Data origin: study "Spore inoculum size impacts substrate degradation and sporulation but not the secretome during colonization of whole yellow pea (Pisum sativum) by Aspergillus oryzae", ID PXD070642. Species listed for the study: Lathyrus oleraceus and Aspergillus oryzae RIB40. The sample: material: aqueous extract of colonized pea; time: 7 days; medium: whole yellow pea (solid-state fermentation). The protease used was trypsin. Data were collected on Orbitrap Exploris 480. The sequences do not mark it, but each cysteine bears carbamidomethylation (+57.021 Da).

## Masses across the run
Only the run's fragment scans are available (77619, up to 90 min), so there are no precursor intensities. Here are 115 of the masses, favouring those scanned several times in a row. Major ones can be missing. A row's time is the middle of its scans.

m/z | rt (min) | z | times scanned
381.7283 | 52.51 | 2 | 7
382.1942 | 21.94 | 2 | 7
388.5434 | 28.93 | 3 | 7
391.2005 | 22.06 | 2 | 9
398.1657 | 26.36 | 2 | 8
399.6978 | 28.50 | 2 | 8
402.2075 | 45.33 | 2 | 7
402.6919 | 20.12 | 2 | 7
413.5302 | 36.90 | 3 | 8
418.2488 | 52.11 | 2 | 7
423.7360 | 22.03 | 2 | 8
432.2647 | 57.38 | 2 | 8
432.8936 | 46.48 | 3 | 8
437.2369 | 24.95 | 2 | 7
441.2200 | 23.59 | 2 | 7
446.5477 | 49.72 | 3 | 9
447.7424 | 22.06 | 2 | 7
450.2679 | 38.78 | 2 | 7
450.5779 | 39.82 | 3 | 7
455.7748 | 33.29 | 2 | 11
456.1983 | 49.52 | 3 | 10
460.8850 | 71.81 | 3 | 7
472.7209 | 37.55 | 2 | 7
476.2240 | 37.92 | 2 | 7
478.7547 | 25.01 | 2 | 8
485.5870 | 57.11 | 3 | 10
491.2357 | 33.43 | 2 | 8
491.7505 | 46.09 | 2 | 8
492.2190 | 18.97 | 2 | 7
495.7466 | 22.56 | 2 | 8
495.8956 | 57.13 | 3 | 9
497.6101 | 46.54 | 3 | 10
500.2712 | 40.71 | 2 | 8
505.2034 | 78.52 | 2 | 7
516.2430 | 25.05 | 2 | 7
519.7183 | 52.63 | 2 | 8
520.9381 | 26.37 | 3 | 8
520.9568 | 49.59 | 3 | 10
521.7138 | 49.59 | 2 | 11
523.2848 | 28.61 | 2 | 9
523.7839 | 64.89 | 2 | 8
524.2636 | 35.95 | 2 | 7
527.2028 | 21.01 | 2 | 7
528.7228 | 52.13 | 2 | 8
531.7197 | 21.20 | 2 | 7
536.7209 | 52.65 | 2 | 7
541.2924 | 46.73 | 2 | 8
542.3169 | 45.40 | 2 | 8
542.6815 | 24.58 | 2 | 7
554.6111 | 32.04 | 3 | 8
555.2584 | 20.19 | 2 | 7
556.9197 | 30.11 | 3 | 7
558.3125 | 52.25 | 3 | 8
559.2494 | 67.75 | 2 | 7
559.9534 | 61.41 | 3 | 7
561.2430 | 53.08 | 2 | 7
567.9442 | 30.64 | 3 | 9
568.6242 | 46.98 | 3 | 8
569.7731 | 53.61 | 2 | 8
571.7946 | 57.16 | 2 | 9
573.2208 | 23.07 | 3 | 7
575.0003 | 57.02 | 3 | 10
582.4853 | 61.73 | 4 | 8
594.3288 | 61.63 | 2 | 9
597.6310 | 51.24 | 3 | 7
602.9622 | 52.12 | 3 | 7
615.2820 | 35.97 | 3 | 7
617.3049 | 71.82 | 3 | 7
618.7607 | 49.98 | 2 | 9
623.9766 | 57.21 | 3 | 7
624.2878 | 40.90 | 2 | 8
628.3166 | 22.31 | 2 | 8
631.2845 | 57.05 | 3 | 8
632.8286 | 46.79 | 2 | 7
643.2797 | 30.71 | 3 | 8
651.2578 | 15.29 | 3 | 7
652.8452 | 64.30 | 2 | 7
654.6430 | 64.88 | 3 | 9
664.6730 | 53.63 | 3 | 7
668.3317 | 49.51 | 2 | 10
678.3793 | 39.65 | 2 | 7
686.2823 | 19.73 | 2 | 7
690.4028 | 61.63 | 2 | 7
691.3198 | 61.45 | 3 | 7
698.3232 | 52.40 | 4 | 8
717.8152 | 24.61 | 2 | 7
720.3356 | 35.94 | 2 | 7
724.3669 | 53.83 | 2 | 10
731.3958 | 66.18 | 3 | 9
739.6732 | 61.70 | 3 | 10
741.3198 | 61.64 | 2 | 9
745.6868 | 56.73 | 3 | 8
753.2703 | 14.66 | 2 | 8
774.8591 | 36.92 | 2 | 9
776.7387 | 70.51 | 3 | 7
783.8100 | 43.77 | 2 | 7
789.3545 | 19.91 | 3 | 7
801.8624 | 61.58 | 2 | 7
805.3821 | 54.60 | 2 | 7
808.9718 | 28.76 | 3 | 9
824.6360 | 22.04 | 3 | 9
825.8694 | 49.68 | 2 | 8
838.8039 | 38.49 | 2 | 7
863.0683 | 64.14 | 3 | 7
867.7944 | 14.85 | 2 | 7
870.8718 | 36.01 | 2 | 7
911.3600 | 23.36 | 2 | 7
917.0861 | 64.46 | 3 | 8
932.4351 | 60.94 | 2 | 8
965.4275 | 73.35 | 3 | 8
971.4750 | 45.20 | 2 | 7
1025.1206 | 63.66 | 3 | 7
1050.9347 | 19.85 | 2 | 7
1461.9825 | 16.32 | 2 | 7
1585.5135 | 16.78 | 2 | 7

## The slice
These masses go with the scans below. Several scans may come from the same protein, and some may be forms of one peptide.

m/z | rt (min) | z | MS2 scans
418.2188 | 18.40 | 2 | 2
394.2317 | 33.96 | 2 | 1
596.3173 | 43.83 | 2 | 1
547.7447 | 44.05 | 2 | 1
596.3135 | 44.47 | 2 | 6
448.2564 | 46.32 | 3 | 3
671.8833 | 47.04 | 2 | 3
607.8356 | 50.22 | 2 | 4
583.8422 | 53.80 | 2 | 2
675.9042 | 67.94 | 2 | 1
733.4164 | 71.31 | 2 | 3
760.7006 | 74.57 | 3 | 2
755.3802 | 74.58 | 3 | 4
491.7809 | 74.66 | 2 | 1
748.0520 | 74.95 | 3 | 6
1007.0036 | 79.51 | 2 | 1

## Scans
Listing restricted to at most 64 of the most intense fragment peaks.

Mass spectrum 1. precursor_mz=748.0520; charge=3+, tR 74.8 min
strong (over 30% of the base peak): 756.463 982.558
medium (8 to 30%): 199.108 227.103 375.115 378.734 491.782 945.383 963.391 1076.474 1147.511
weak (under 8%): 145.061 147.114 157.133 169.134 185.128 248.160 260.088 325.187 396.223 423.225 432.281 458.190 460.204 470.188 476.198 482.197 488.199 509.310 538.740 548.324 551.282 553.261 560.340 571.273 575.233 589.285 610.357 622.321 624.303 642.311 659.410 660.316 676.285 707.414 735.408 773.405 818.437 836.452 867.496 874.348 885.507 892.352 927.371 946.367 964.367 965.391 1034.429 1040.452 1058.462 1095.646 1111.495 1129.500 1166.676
Fragment matches:
- y1, 147.114
- y2, 248.160
- y4, 432.281
- y5, 560.340
- y6, 659.410
- y7, 756.463
- y7(2+), 378.734
- y8, 885.507
- y9, 982.558
- y9(2+), 491.782
- y10, 1095.646
- y10(2+), 548.324
- y11, 1166.676
- b2, 145.061
- b3, 260.088
- b4, 375.115
- b5, 488.199
- b6, 575.233
- b7, 676.285
- b9, 892.352
- b10, 963.391
- b11, 1076.474
- b12, 1147.511
- y8-H2O, 867.496
- b5-H2O, 470.188
- b9-H2O, 874.348
- b10-H2O, 945.383
- b11-H2O, 1058.462
- b12-H2O, 1129.500
- a5, 460.204
- int AL-CO, 157.133
- int AL, 185.128
- int PE-CO, 199.108
- int PE, 227.103
- int PVQ, 325.187
- int PVQA, 396.223
- int PEPV, 423.225
- int PVQAL, 509.310
- int PEPVQ, 551.282
- int PVQALT, 610.357
- int PEPVQA, 622.321
Candidates:
1. SGDDISTTDALALPEPVQALTK (confidence 99%)

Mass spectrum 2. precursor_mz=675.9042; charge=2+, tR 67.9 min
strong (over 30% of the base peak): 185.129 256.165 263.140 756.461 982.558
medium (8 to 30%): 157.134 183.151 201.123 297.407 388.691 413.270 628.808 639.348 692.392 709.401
Compared with scan 1, this peptide measures about 891.34 Da lighter. Shared peaks include that scan's y7 and y9. Shifted by that mass: scan 1's b11 to 185.129 (b2 here), b12 to 256.165 (b3 here).
Fragment matches:
- y7, 756.461
- y9, 982.558
- b2, 185.129
- b3, 256.165
- b7, 692.392
- a2, 157.134
Candidates:
1. ALALPEPVQALTK (confidence 90%)

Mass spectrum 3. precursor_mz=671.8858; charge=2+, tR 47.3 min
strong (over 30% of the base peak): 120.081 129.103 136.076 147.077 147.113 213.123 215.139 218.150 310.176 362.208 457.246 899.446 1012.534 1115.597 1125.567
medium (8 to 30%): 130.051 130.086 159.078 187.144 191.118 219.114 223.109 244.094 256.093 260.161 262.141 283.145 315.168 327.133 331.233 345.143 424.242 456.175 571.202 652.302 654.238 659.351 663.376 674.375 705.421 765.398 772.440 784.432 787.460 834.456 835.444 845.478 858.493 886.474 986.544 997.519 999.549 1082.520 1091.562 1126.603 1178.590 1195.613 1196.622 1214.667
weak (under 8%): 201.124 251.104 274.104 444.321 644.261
Fragment matches:
- y1, 147.113
- y2, 218.150
- y3, 331.233
- y4, 444.321
- y6, 674.375
- y7, 787.460
- y8, 858.493
- y9, 986.544
- y10, 1115.597
- y11, 1214.667
- b7, 784.432
- b8, 899.446
- b9, 1012.534
- y1-H2O, 129.103
- y1-NH3, 130.086
- y2-NH3, 201.124
- parent-NH3(2+), 663.376
Candidates:
1. KVEQAIDDIIAK (confidence 90%)

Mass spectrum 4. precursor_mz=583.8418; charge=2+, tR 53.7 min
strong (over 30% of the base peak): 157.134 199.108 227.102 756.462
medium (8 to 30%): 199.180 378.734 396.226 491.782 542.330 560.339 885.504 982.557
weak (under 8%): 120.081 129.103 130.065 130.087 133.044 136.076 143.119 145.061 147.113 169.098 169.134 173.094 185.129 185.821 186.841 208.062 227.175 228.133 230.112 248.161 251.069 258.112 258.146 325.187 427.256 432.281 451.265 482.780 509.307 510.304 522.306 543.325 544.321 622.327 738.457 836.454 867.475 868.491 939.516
Against scan 2, this peptide measures about 184.12 Da lighter. Shared peaks include that scan's b2, y7 and y9.
Fragment matches:
- y1, 147.113
- y2, 248.161
- y4, 432.281
- y5, 560.339
- y7, 756.462
- y7(2+), 378.734
- y8, 885.504
- y9, 982.557
- y9(2+), 491.782
- b2, 185.129
- y1-H2O, 129.103
- y1-NH3, 130.087
- y5-H2O, 542.330
- y7-H2O, 738.457
- y9-H2O(2+), 482.780
- a2, 157.134
- int PE-CO, 199.108
- int PE, 227.102
- int VQ, 228.133
- int PVQ, 325.187
- int PVQA, 396.226
- int PVQAL, 509.307
Candidates:
1. ALPEPVQALTK (confidence 99%)

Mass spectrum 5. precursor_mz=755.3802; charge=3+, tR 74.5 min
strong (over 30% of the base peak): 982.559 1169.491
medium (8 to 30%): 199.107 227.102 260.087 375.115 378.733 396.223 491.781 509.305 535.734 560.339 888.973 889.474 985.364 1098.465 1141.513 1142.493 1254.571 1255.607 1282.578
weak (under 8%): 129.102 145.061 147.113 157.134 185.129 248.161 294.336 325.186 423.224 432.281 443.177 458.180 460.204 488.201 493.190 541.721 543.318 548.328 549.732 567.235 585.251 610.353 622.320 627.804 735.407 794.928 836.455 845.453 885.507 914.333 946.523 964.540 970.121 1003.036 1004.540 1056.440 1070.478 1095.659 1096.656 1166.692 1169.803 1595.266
Relative to scan 1, this peptide measures about 21.98 Da heavier. Shared peaks include that scan's y5, y7(2+), y8, y9, y9(2+), y10, y10(2+) and y11. Shifted by that mass: scan 1's b9 to 914.333, b10 to 985.364, b11 to 1098.465, b12 to 1169.491.
Fragment matches:
- y1, 147.113
- y2, 248.161
- y4, 432.281
- y5, 560.339
- y7(2+), 378.733
- y8, 885.507
- y9, 982.559
- y9(2+), 491.781
- y10, 1095.659
- y10(2+), 548.328
- y11, 1166.692
- y15(2+), 794.928
- y16(2+), 845.453
- y17(2+), 888.973
- y19(2+), 1003.036
- b2, 145.061
- b3, 260.087
- b4, 375.115
- b5, 488.201
- b9, 914.333
- b10, 985.364
- b11, 1098.465
- b12, 1169.491
- b13, 1282.578
- y1-H2O, 129.102
- y5-NH3, 543.318
- y9-H2O, 964.540
- y14-H2O(2+), 735.407
- y16-H2O(2+), 836.455
- a5, 460.204
- int AL-CO, 157.134
- int AL, 185.129
- int PE-CO, 199.107
- int PE, 227.102
- int PVQ, 325.186
- int PVQA, 396.223
- int PEPV, 423.224
- int PVQAL, 509.305
- int PVQALT, 610.353
- int PEPVQA, 622.320
- y17(2+) isotope, 889.474
- y10 isotope, 1096.656
Candidates:
1. SGDDISTTDALALPEPVQALTK + a sodium ion in place of a proton (+21.982 Da) (site open) (confidence 90%)

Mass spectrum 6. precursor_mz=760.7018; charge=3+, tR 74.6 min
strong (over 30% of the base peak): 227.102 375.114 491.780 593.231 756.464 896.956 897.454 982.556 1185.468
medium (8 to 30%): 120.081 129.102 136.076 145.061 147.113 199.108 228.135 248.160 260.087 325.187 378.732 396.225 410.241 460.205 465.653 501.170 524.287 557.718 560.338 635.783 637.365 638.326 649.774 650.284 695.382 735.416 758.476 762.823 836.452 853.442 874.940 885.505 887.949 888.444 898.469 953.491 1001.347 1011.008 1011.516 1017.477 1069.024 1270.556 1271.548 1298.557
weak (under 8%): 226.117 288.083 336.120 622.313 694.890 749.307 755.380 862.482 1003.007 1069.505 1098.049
Relative to scan 1, this peptide measures about 37.95 Da heavier. The peaks in common include that scan's y1, y2, y5, y7, y7(2+), y8, y9 and y9(2+). Shifted by that mass: scan 1's b10 to 1001.347, b12 to 1185.468.
Fragment matches:
- y1, 147.113
- y2, 248.160
- y5, 560.338
- y7, 756.464
- y7(2+), 378.732
- y8, 885.505
- y9, 982.556
- y9(2+), 491.780
- y16(2+), 853.442
- y17(2+), 896.956
- y18(2+), 953.491
- y19(2+), 1011.008
- b2, 145.061
- b3, 260.087
- b4, 375.114
- b10, 1001.347
- b12, 1185.468
- b13, 1298.557
- y1-H2O, 129.102
- y17-H2O(2+), 887.949
- y17-NH3(2+), 888.444
- int PE-CO, 199.108
- int PE, 227.102
- int VQ, 228.135
- int GDD, 288.083
- int PVQ, 325.187
- int PVQA, 396.225
- y17(2+) isotope, 897.454
- y19(2+) isotope, 1011.516
Candidates:
1. SGDDISTTDALALPEPVQALTK and a calcium ion in place of two protons (+37.947 Da), position not fixed by the fragments (confidence 90%)

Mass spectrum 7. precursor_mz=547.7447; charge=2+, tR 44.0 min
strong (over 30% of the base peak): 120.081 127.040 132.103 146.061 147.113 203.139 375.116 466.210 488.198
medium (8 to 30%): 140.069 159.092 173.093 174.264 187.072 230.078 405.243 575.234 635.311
Relative to scan 1, the neutral mass is about 1147.66 Da lighter. Shared peaks include that scan's b4, b5 and b6.
Fragment matches:
- y1, 132.103
- y2, 203.139
- b4, 375.116
- b5, 488.198
- b6, 575.234
Candidates:
1. SGDDISTTDAL (confidence 99%)

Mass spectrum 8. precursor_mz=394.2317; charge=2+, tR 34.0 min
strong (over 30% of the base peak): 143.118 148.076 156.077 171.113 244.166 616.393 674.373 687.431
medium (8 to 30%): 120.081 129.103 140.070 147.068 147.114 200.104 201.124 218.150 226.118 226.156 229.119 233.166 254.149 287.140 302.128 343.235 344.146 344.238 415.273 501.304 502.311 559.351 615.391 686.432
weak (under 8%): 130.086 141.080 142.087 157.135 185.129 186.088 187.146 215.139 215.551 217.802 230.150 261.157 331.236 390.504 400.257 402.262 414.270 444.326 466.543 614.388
Compared with scan 3, this peptide measures about 555.31 Da lighter. The peaks in common include scan 3's y1, y2, y3, y4 and y6. Moved by the same mass: that scan's b7 to 229.119 (b2 here), b8 to 344.146 (b3 here).
Fragment matches:
- y1, 147.114
- y2, 218.150
- y3, 331.236
- y4, 444.326
- y5, 559.351
- y6, 674.373
- b2, 229.119
- b3, 344.146
- y1-H2O, 129.103
- y1-NH3, 130.086
- a2, 201.124
Candidates:
1. IDDIIAK (confidence 90%)

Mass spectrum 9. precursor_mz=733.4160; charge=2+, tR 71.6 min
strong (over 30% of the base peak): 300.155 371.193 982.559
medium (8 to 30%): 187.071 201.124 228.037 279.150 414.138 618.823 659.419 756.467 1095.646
Against scan 2, this peptide measures about 115.02 Da heavier. Recurring here: scan 2's y7 and y9. Moved by the same mass: that scan's b2 to 300.155 (b3 here), b3 to 371.193 (b4 here).
Fragment matches:
- y6, 659.419
- y7, 756.467
- y9, 982.559
- y10, 1095.646
- b2, 187.071
- b3, 300.155
- b4, 371.193
Candidates:
1. DALALPEPVQALTK (confidence 90%)

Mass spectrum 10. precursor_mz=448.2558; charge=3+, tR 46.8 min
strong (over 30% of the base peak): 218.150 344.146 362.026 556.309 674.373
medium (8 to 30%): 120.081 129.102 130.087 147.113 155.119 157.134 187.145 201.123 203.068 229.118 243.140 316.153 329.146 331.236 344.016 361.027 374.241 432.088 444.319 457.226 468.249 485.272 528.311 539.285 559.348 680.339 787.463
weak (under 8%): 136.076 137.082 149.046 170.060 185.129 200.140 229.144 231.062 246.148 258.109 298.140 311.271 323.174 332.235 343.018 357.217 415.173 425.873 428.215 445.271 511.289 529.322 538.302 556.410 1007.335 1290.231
Same neutral mass as scan 3, in a different charge state and at about the same time. The peaks in common include that scan's y1, y2, y3, y4, y6 and y7.
Fragment matches:
- y1, 147.113
- y2, 218.150
- y3, 331.236
- y4, 444.319
- y5, 559.348
- y6, 674.373
- y7, 787.463
- b3, 357.217
- b4, 485.272
- b4(2+), 243.140
- b5, 556.309
- y1-H2O, 129.102
- y1-NH3, 130.087
- y2-H2O, 200.140
- y2-NH3, 201.123
- b4-NH3, 468.249
- b5-H2O, 538.302
- b5-NH3, 539.285
- int AI-CO, 157.134
- int AI, 185.129
- int DD-CO, 203.068
- int VE, 229.118
- int DD, 231.062
- int EQ, 258.109
- int EQA, 329.146
- int IDD, 344.146
- int VEQA, 428.215
Candidates:
1. KVEQAIDDIIAK (confidence 99%)

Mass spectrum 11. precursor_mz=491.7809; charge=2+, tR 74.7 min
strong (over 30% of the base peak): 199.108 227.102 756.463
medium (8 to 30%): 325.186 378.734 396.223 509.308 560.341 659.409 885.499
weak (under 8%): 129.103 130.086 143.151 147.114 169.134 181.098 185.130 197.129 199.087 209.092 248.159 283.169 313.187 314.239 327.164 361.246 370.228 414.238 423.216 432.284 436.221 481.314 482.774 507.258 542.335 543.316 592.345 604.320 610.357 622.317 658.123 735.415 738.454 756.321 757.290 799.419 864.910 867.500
Relative to scan 4, this peptide measures about 184.12 Da lighter. Shared peaks include scan 4's y1, y2, y4, y5, y7, y7(2+) and y8.
Fragment matches:
- y1, 147.114
- y2, 248.159
- y3, 361.246
- y4, 432.284
- y5, 560.341
- y6, 659.409
- y7, 756.463
- y7(2+), 378.734
- y8, 885.499
- b2, 227.102
- b4, 423.216
- b6, 622.317
- b7, 735.415
- y1-H2O, 129.103
- y1-NH3, 130.086
- y5-H2O, 542.335
- y5-NH3, 543.316
- y7-H2O, 738.454
- y7-NH3(2+), 370.228
- y8-H2O, 867.500
- b2-H2O, 209.092
- b6-H2O, 604.320
- a2, 199.108
- parent-H2O(2+), 482.774
- int PV-CO, 169.134
- int AL, 185.130
- int PV, 197.129
- int QAL, 313.187
- int PVQ, 325.186
- int PVQA, 396.223
- int QALT, 414.238
- int PVQAL, 509.308
- int PVQALT, 610.357
Candidates:
1. PEPVQALTK (confidence 99%)

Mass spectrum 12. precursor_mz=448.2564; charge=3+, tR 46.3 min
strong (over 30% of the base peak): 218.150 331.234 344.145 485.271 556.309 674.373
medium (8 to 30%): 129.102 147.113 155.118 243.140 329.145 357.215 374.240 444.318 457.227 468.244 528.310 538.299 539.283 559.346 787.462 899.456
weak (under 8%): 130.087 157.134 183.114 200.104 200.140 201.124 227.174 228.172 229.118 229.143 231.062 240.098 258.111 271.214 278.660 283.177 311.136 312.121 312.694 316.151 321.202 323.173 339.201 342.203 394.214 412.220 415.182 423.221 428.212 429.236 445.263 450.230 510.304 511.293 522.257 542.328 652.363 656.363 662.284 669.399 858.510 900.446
The same precursor as scan 10 and at about the same time. Shared peaks include that scan's b5, y1, y2, y3, y4, y5, y6 and y7.
Fragment matches:
- y1, 147.113
- y2, 218.150
- y3, 331.234
- y4, 444.318
- y5, 559.346
- y6, 674.373
- y7, 787.462
- y8, 858.510
- b2, 228.172
- b3, 357.215
- b4, 485.271
- b4(2+), 243.140
- b5, 556.309
- b5(2+), 278.660
- b6, 669.399
- b8, 899.456
- b8(2+), 450.230
- y1-H2O, 129.102
- y1-NH3, 130.087
- y2-H2O, 200.140
- y2-NH3, 201.124
- y5-NH3, 542.328
- y6-H2O, 656.363
- b3-H2O, 339.201
- b4-NH3, 468.244
- b5-H2O, 538.299
- b5-NH3, 539.283
- b6-NH3, 652.363
- int QA, 200.104
- int VE, 229.118
- int DD, 231.062
- int EQ-H2O, 240.098
- int EQ, 258.111
- int EQA-H2O, 311.136
- int EQA, 329.145
- int DII, 342.203
- int IDD, 344.145
- int AIDD, 415.182
- int VEQA, 428.212
- int IDDI, 457.227
Candidates:
1. KVEQAIDDIIAK (confidence 99%)

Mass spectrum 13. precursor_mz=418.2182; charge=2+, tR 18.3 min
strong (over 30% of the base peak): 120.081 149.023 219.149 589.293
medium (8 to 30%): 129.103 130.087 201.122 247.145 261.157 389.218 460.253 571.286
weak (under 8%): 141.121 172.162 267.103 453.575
Fragment matches:
- y3, 261.157
- y5, 389.218
- y6, 460.253
- y7, 589.293
- b2, 247.145
- y1-H2O, 129.103
- y1-NH3, 130.087
- y7-H2O, 571.286
- a2, 219.149
- imm(F), 120.081
Candidates:
1. FVEAGAGGK (confidence 99%)

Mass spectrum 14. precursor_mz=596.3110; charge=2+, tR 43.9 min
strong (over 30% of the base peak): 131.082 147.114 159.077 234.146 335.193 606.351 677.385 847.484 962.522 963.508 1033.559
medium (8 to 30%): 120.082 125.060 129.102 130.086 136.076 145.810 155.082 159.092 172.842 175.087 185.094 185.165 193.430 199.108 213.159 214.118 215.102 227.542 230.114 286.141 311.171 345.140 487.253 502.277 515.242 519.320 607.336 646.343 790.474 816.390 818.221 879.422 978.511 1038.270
Fragment matches:
- y1, 147.114
- y2, 234.146
- y3, 335.193
- y5, 519.320
- y6, 606.351
- y7, 677.385
- y8, 790.474
- y9, 847.484
- y10, 962.522
- y11, 1033.559
- b2, 159.077
- b3, 230.114
- b4, 345.140
- b6, 515.242
- y1-H2O, 129.102
- y1-NH3, 130.086
- a2, 131.082
- a6, 487.253
- int DGL, 286.141
Candidates:
1. SAADGLASAITSK (confidence 99%)

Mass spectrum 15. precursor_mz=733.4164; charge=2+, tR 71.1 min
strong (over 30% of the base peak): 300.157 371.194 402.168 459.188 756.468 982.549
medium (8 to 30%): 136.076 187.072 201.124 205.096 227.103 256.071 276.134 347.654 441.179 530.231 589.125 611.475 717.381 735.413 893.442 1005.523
The same precursor as scan 9 and at about the same time. The peaks in common include scan 9's b2, b3, b4, y7 and y9.
Fragment matches:
- y7, 756.468
- y9, 982.549
- b2, 187.072
- b3, 300.157
- b4, 371.194
- int PE, 227.103
Candidates:
1. DALALPEPVQALTK (confidence 90%)

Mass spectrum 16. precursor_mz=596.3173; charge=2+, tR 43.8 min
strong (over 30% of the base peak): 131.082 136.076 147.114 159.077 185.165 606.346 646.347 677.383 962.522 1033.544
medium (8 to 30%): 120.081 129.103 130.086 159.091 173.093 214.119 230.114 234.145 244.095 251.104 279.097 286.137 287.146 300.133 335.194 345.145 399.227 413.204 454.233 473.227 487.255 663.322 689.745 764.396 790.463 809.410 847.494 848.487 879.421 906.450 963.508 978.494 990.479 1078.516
Same precursor as scan 14 and at about the same time. Recurring here: that scan's y2, y3, y6, y7, y8, y9, y10 and y11.
Fragment matches:
- y1, 147.114
- y2, 234.145
- y3, 335.194
- y6, 606.346
- y7, 677.383
- y8, 790.463
- y9, 847.494
- y10, 962.522
- y11, 1033.544
- b2, 159.077
- b3, 230.114
- b4, 345.145
- y1-H2O, 129.103
- y1-NH3, 130.086
- a2, 131.082
- int ADG, 244.095
Candidates:
1. SAADGLASAITSK (confidence 90%)

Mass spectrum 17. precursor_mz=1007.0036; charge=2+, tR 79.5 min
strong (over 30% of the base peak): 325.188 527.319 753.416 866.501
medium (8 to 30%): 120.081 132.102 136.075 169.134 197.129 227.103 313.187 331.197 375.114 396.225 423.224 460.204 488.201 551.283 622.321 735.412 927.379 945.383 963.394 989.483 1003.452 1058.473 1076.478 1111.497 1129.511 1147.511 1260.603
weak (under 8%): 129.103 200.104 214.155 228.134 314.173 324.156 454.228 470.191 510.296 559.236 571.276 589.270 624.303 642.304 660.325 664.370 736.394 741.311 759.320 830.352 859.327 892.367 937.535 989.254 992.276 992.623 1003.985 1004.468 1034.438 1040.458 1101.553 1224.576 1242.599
Against scan 1, this peptide measures about 229.14 Da lighter. Shared peaks include that scan's b4, b5, b9, b10, b11 and b12. Moved by the same mass: that scan's y5 to 331.197 (y3 here), y7 to 527.319 (y5 here), y9 to 753.416 (y7 here), y10 to 866.501 (y8 here), y11 to 937.535 (y9 here).
Fragment matches:
- y1, 132.102
- y3, 331.197
- y5, 527.319
- y7, 753.416
- y8, 866.501
- y9, 937.535
- b4, 375.114
- b5, 488.201
- b9, 892.367
- b10, 963.394
- b11, 1076.478
- b12, 1147.511
- b13, 1260.603
- y3-H2O, 313.187
- y3-NH3, 314.173
- y5-NH3, 510.296
- y7-H2O, 735.412
- y7-NH3, 736.394
- b5-H2O, 470.191
- b8-H2O, 759.320
- b10-H2O, 945.383
- b11-H2O, 1058.473
- b12-H2O, 1129.511
- b13-H2O, 1242.599
- a5, 460.204
- int PV-CO, 169.134
- int PV, 197.129
- int QA, 200.104
- int PE, 227.103
- int VQ, 228.134
- int PEP, 324.156
- int PVQ, 325.188
- int PVQA, 396.225
- int PEPV, 423.224
- int EPVQ, 454.228
- int PEPVQ, 551.283
- int PEPVQA, 622.321
Candidates:
1. SGDDISTTDALALPEPVQAL (confidence 99%)

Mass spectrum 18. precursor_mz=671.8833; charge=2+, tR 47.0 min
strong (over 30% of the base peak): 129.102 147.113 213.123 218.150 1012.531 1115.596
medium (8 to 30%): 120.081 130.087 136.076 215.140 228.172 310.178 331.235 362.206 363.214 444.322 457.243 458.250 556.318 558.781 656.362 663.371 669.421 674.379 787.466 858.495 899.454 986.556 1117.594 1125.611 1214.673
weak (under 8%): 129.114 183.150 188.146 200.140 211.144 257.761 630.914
Same neutral mass as scan 12, at another charge. Recurring here: that scan's b8, y1, y2, y3, y4, y6, y7 and y8.
Fragment matches:
- y1, 147.113
- y2, 218.150
- y3, 331.235
- y4, 444.322
- y6, 674.379
- y7, 787.466
- y8, 858.495
- y9, 986.556
- y10, 1115.596
- y11, 1214.673
- b2, 228.172
- b5, 556.318
- b8, 899.454
- b9, 1012.531
- b10, 1125.611
- y1-H2O, 129.102
- y1-NH3, 130.087
- y2-H2O, 200.140
- y6-H2O, 656.362
- b2-NH3, 211.144
- parent-NH3(2+), 663.371
Candidates:
1. KVEQAIDDIIAK (confidence 99%)

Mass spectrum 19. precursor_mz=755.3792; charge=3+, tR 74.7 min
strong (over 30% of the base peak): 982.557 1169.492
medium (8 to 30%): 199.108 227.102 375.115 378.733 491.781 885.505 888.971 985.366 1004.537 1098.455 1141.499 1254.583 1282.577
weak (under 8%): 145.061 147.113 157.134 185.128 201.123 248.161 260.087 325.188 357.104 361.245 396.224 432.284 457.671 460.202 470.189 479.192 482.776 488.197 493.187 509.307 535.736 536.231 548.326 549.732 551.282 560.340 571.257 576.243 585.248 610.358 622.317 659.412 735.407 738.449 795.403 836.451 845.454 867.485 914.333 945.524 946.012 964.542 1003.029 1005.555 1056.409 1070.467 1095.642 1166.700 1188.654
The same precursor as scan 5 and at about the same time. The peaks in common include that scan's y8, y9, y9(2+), y10, y10(2+), y16(2+), y17(2+) and y19(2+).
Fragment matches:
- y1, 147.113
- y2, 248.161
- y3, 361.245
- y4, 432.284
- y5, 560.340
- y6, 659.412
- y7(2+), 378.733
- y8, 885.505
- y9, 982.557
- y9(2+), 491.781
- y10, 1095.642
- y10(2+), 548.326
- y16(2+), 845.454
- y17(2+), 888.971
- y19(2+), 1003.029
- b2, 145.061
- b3, 260.087
- b4, 375.115
- b5, 488.197
- b9, 914.333
- b10, 985.366
- b11, 1098.455
- b12, 1169.492
- b13, 1282.577
- y7-H2O, 738.449
- y8-H2O, 867.485
- y9-H2O, 964.542
- y9-H2O(2+), 482.776
- y14-H2O(2+), 735.407
- y16-H2O(2+), 836.451
- b4-H2O, 357.104
- b5-H2O, 470.189
- a5, 460.202
- a11, 1070.467
- a12, 1141.499
- a13, 1254.583
- int AL-CO, 157.134
- int AL, 185.128
- int PE-CO, 199.108
- int IS, 201.123
- int PE, 227.102
- int PVQ, 325.188
- int PVQA, 396.224
- int PVQAL, 509.307
- int PEPVQ, 551.282
- int PVQALT, 610.358
- int PEPVQA, 622.317
Candidates:
1. SGDDISTTDALALPEPVQALTK with a sodium ion in place of a proton (+21.982 Da) (unlocalised) (confidence 90%)

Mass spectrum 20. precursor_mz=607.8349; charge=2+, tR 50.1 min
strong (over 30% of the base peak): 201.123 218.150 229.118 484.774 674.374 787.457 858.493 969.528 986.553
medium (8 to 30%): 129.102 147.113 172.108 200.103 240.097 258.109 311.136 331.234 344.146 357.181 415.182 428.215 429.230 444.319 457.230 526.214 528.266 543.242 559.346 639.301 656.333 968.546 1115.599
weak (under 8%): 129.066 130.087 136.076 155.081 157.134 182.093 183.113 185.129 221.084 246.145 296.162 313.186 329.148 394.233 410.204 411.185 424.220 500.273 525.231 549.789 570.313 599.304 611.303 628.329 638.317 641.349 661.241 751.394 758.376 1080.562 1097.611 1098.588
Against scan 10, this peptide measures about 128.09 Da lighter. The peaks in common include scan 10's y1, y2, y3, y4, y5, y6 and y7. Shifted by that mass: scan 10's b4 to 357.181 (b3 here), b5 to 428.215 (b4 here).
Fragment matches:
- y1, 147.113
- y2, 218.150
- y3, 331.234
- y4, 444.319
- y5, 559.346
- y6, 674.374
- y7, 787.457
- y7(2+), 394.233
- y8, 858.493
- y9, 986.553
- y10, 1115.599
- b2, 229.118
- b3, 357.181
- b4, 428.215
- y1-H2O, 129.102
- y1-NH3, 130.087
- y9-H2O, 968.546
- y9-NH3, 969.528
- y9-H2O(2+), 484.774
- y10-NH3(2+), 549.789
- b4-H2O, 410.204
- b4-NH3, 411.185
- b6-H2O, 638.317
- b6-NH3, 639.301
- a2, 201.123
- int AI-CO, 157.134
- int QA-CO, 172.108
- int AI, 185.129
- int QA, 200.103
- int EQ-H2O, 240.097
- int EQ, 258.109
- int EQA-H2O, 311.136
- int QAI, 313.186
- int EQA, 329.148
- int IDD, 344.146
- int AIDD, 415.182
- int IDDI, 457.230
Candidates:
1. VEQAIDDIIAK (confidence 99%)

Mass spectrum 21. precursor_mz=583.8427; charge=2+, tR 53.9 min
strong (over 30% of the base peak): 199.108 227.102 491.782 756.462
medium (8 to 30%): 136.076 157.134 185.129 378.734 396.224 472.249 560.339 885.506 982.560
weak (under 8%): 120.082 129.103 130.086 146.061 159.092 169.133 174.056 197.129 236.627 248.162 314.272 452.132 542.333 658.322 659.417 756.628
Same precursor as scan 4 and at about the same time. Shared peaks include that scan's b2, y2, y5, y7, y7(2+), y8, y9 and y9(2+).
Fragment matches:
- y2, 248.162
- y5, 560.339
- y6, 659.417
- y7, 756.462
- y7(2+), 378.734
- y8, 885.506
- y9, 982.560
- y9(2+), 491.782
- b2, 185.129
- y1-H2O, 129.103
- y1-NH3, 130.086
- y5-H2O, 542.333
- a2, 157.134
- int PV-CO, 169.133
- int PV, 197.129
- int PE-CO, 199.108
- int PE, 227.102
- int PVQA, 396.224
Candidates:
1. ALPEPVQALTK (confidence 99%)

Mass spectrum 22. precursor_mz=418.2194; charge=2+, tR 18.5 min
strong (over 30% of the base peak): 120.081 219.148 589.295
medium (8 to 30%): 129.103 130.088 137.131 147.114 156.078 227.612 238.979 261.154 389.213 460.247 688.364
The same precursor as scan 13 and at about the same time. Shared peaks include that scan's y3, y5, y6 and y7.
Fragment matches:
- y1, 147.114
- y3, 261.154
- y5, 389.213
- y6, 460.247
- y7, 589.295
- y8, 688.364
- y1-H2O, 129.103
- y1-NH3, 130.088
- a2, 219.148
- imm(F), 120.081
Candidates:
1. FVEAGAGGK (confidence 99%)

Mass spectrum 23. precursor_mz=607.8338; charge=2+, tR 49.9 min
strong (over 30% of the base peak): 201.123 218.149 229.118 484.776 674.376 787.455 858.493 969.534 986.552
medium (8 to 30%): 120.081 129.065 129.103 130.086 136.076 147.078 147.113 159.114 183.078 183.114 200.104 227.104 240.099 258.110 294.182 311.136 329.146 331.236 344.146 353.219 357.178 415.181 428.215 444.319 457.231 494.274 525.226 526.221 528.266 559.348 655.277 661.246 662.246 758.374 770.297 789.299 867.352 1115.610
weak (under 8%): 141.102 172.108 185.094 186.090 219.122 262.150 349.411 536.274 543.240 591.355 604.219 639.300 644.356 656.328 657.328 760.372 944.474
Same precursor as scan 20 and at about the same time. Shared peaks include scan 20's y3, y4, y5, y6, y7, y8, y9 and y10.
Fragment matches:
- y1, 147.113
- y2, 218.149
- y3, 331.236
- y4, 444.319
- y5, 559.348
- y6, 674.376
- y7, 787.455
- y8, 858.493
- y9, 986.552
- y10, 1115.610
- b2, 229.118
- b3, 357.178
- b4, 428.215
- b6, 656.328
- y1-H2O, 129.103
- y1-NH3, 130.086
- y9-NH3, 969.534
- y9-H2O(2+), 484.776
- b6-NH3, 639.300
- a2, 201.123
- int QA-CO, 172.108
- int QA, 200.104
- int EQ-H2O, 240.099
- int EQ, 258.110
- int EQA-H2O, 311.136
- int EQA, 329.146
- int IDD, 344.146
- int AIDD, 415.181
- int IDDI, 457.231
Candidates:
1. VEQAIDDIIAK (confidence 99%)

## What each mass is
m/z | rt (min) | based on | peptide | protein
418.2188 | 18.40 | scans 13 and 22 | FVEAGAGGK | Cell wall mannoprotein 1 (Q2U193)
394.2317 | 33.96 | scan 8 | IDDIIAK | Cell wall mannoprotein 1 (Q2U193)
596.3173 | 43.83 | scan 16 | SAADGLASAITSK | Cell wall mannoprotein 1 (Q2U193)
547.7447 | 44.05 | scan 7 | SGDDISTTDAL | Cell wall mannoprotein 1 (Q2U193)
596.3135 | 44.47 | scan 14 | SAADGLASAITSK | Cell wall mannoprotein 1 (Q2U193)
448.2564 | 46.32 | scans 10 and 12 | KVEQAIDDIIAK | Cell wall mannoprotein 1 (Q2U193)
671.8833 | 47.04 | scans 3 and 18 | KVEQAIDDIIAK | Cell wall mannoprotein 1 (Q2U193)
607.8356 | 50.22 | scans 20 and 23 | VEQAIDDIIAK | Cell wall mannoprotein 1 (Q2U193)
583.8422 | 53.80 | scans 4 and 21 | ALPEPVQALTK | Cell wall mannoprotein 1 (Q2U193)
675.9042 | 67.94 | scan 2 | ALALPEPVQALTK | Cell wall mannoprotein 1 (Q2U193)
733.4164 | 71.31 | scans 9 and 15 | DALALPEPVQALTK | Cell wall mannoprotein 1 (Q2U193)
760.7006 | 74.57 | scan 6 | SGDDISTTDALALPEPVQALTK + a calcium ion in place of two protons (+37.947 Da) (site open) | Cell wall mannoprotein 1 (Q2U193)
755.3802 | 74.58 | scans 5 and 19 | SGDDISTTDALALPEPVQALTK with a sodium ion in place of a proton (+21.982 Da); the site is not settled | Cell wall mannoprotein 1 (Q2U193)
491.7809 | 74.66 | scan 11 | PEPVQALTK | Cell wall mannoprotein 1 (Q2U193)
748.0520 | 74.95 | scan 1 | SGDDISTTDALALPEPVQALTK | Cell wall mannoprotein 1 (Q2U193)
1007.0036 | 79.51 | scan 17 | SGDDISTTDALALPEPVQAL | Cell wall mannoprotein 1 (Q2U193)

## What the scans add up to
- Scans 1, 2, 3, 4, 5, 6, 7, 8, 9, 10, 11, 12, 13, 14, 15, 16, 17, 18, 19, 20, 21, 22 and 23: 12 peptides of Cell wall mannoprotein 1 (AO090011000119, Q2U193). These scans cover residues 77-110, 114-122 and 132-144 of its 273 residues.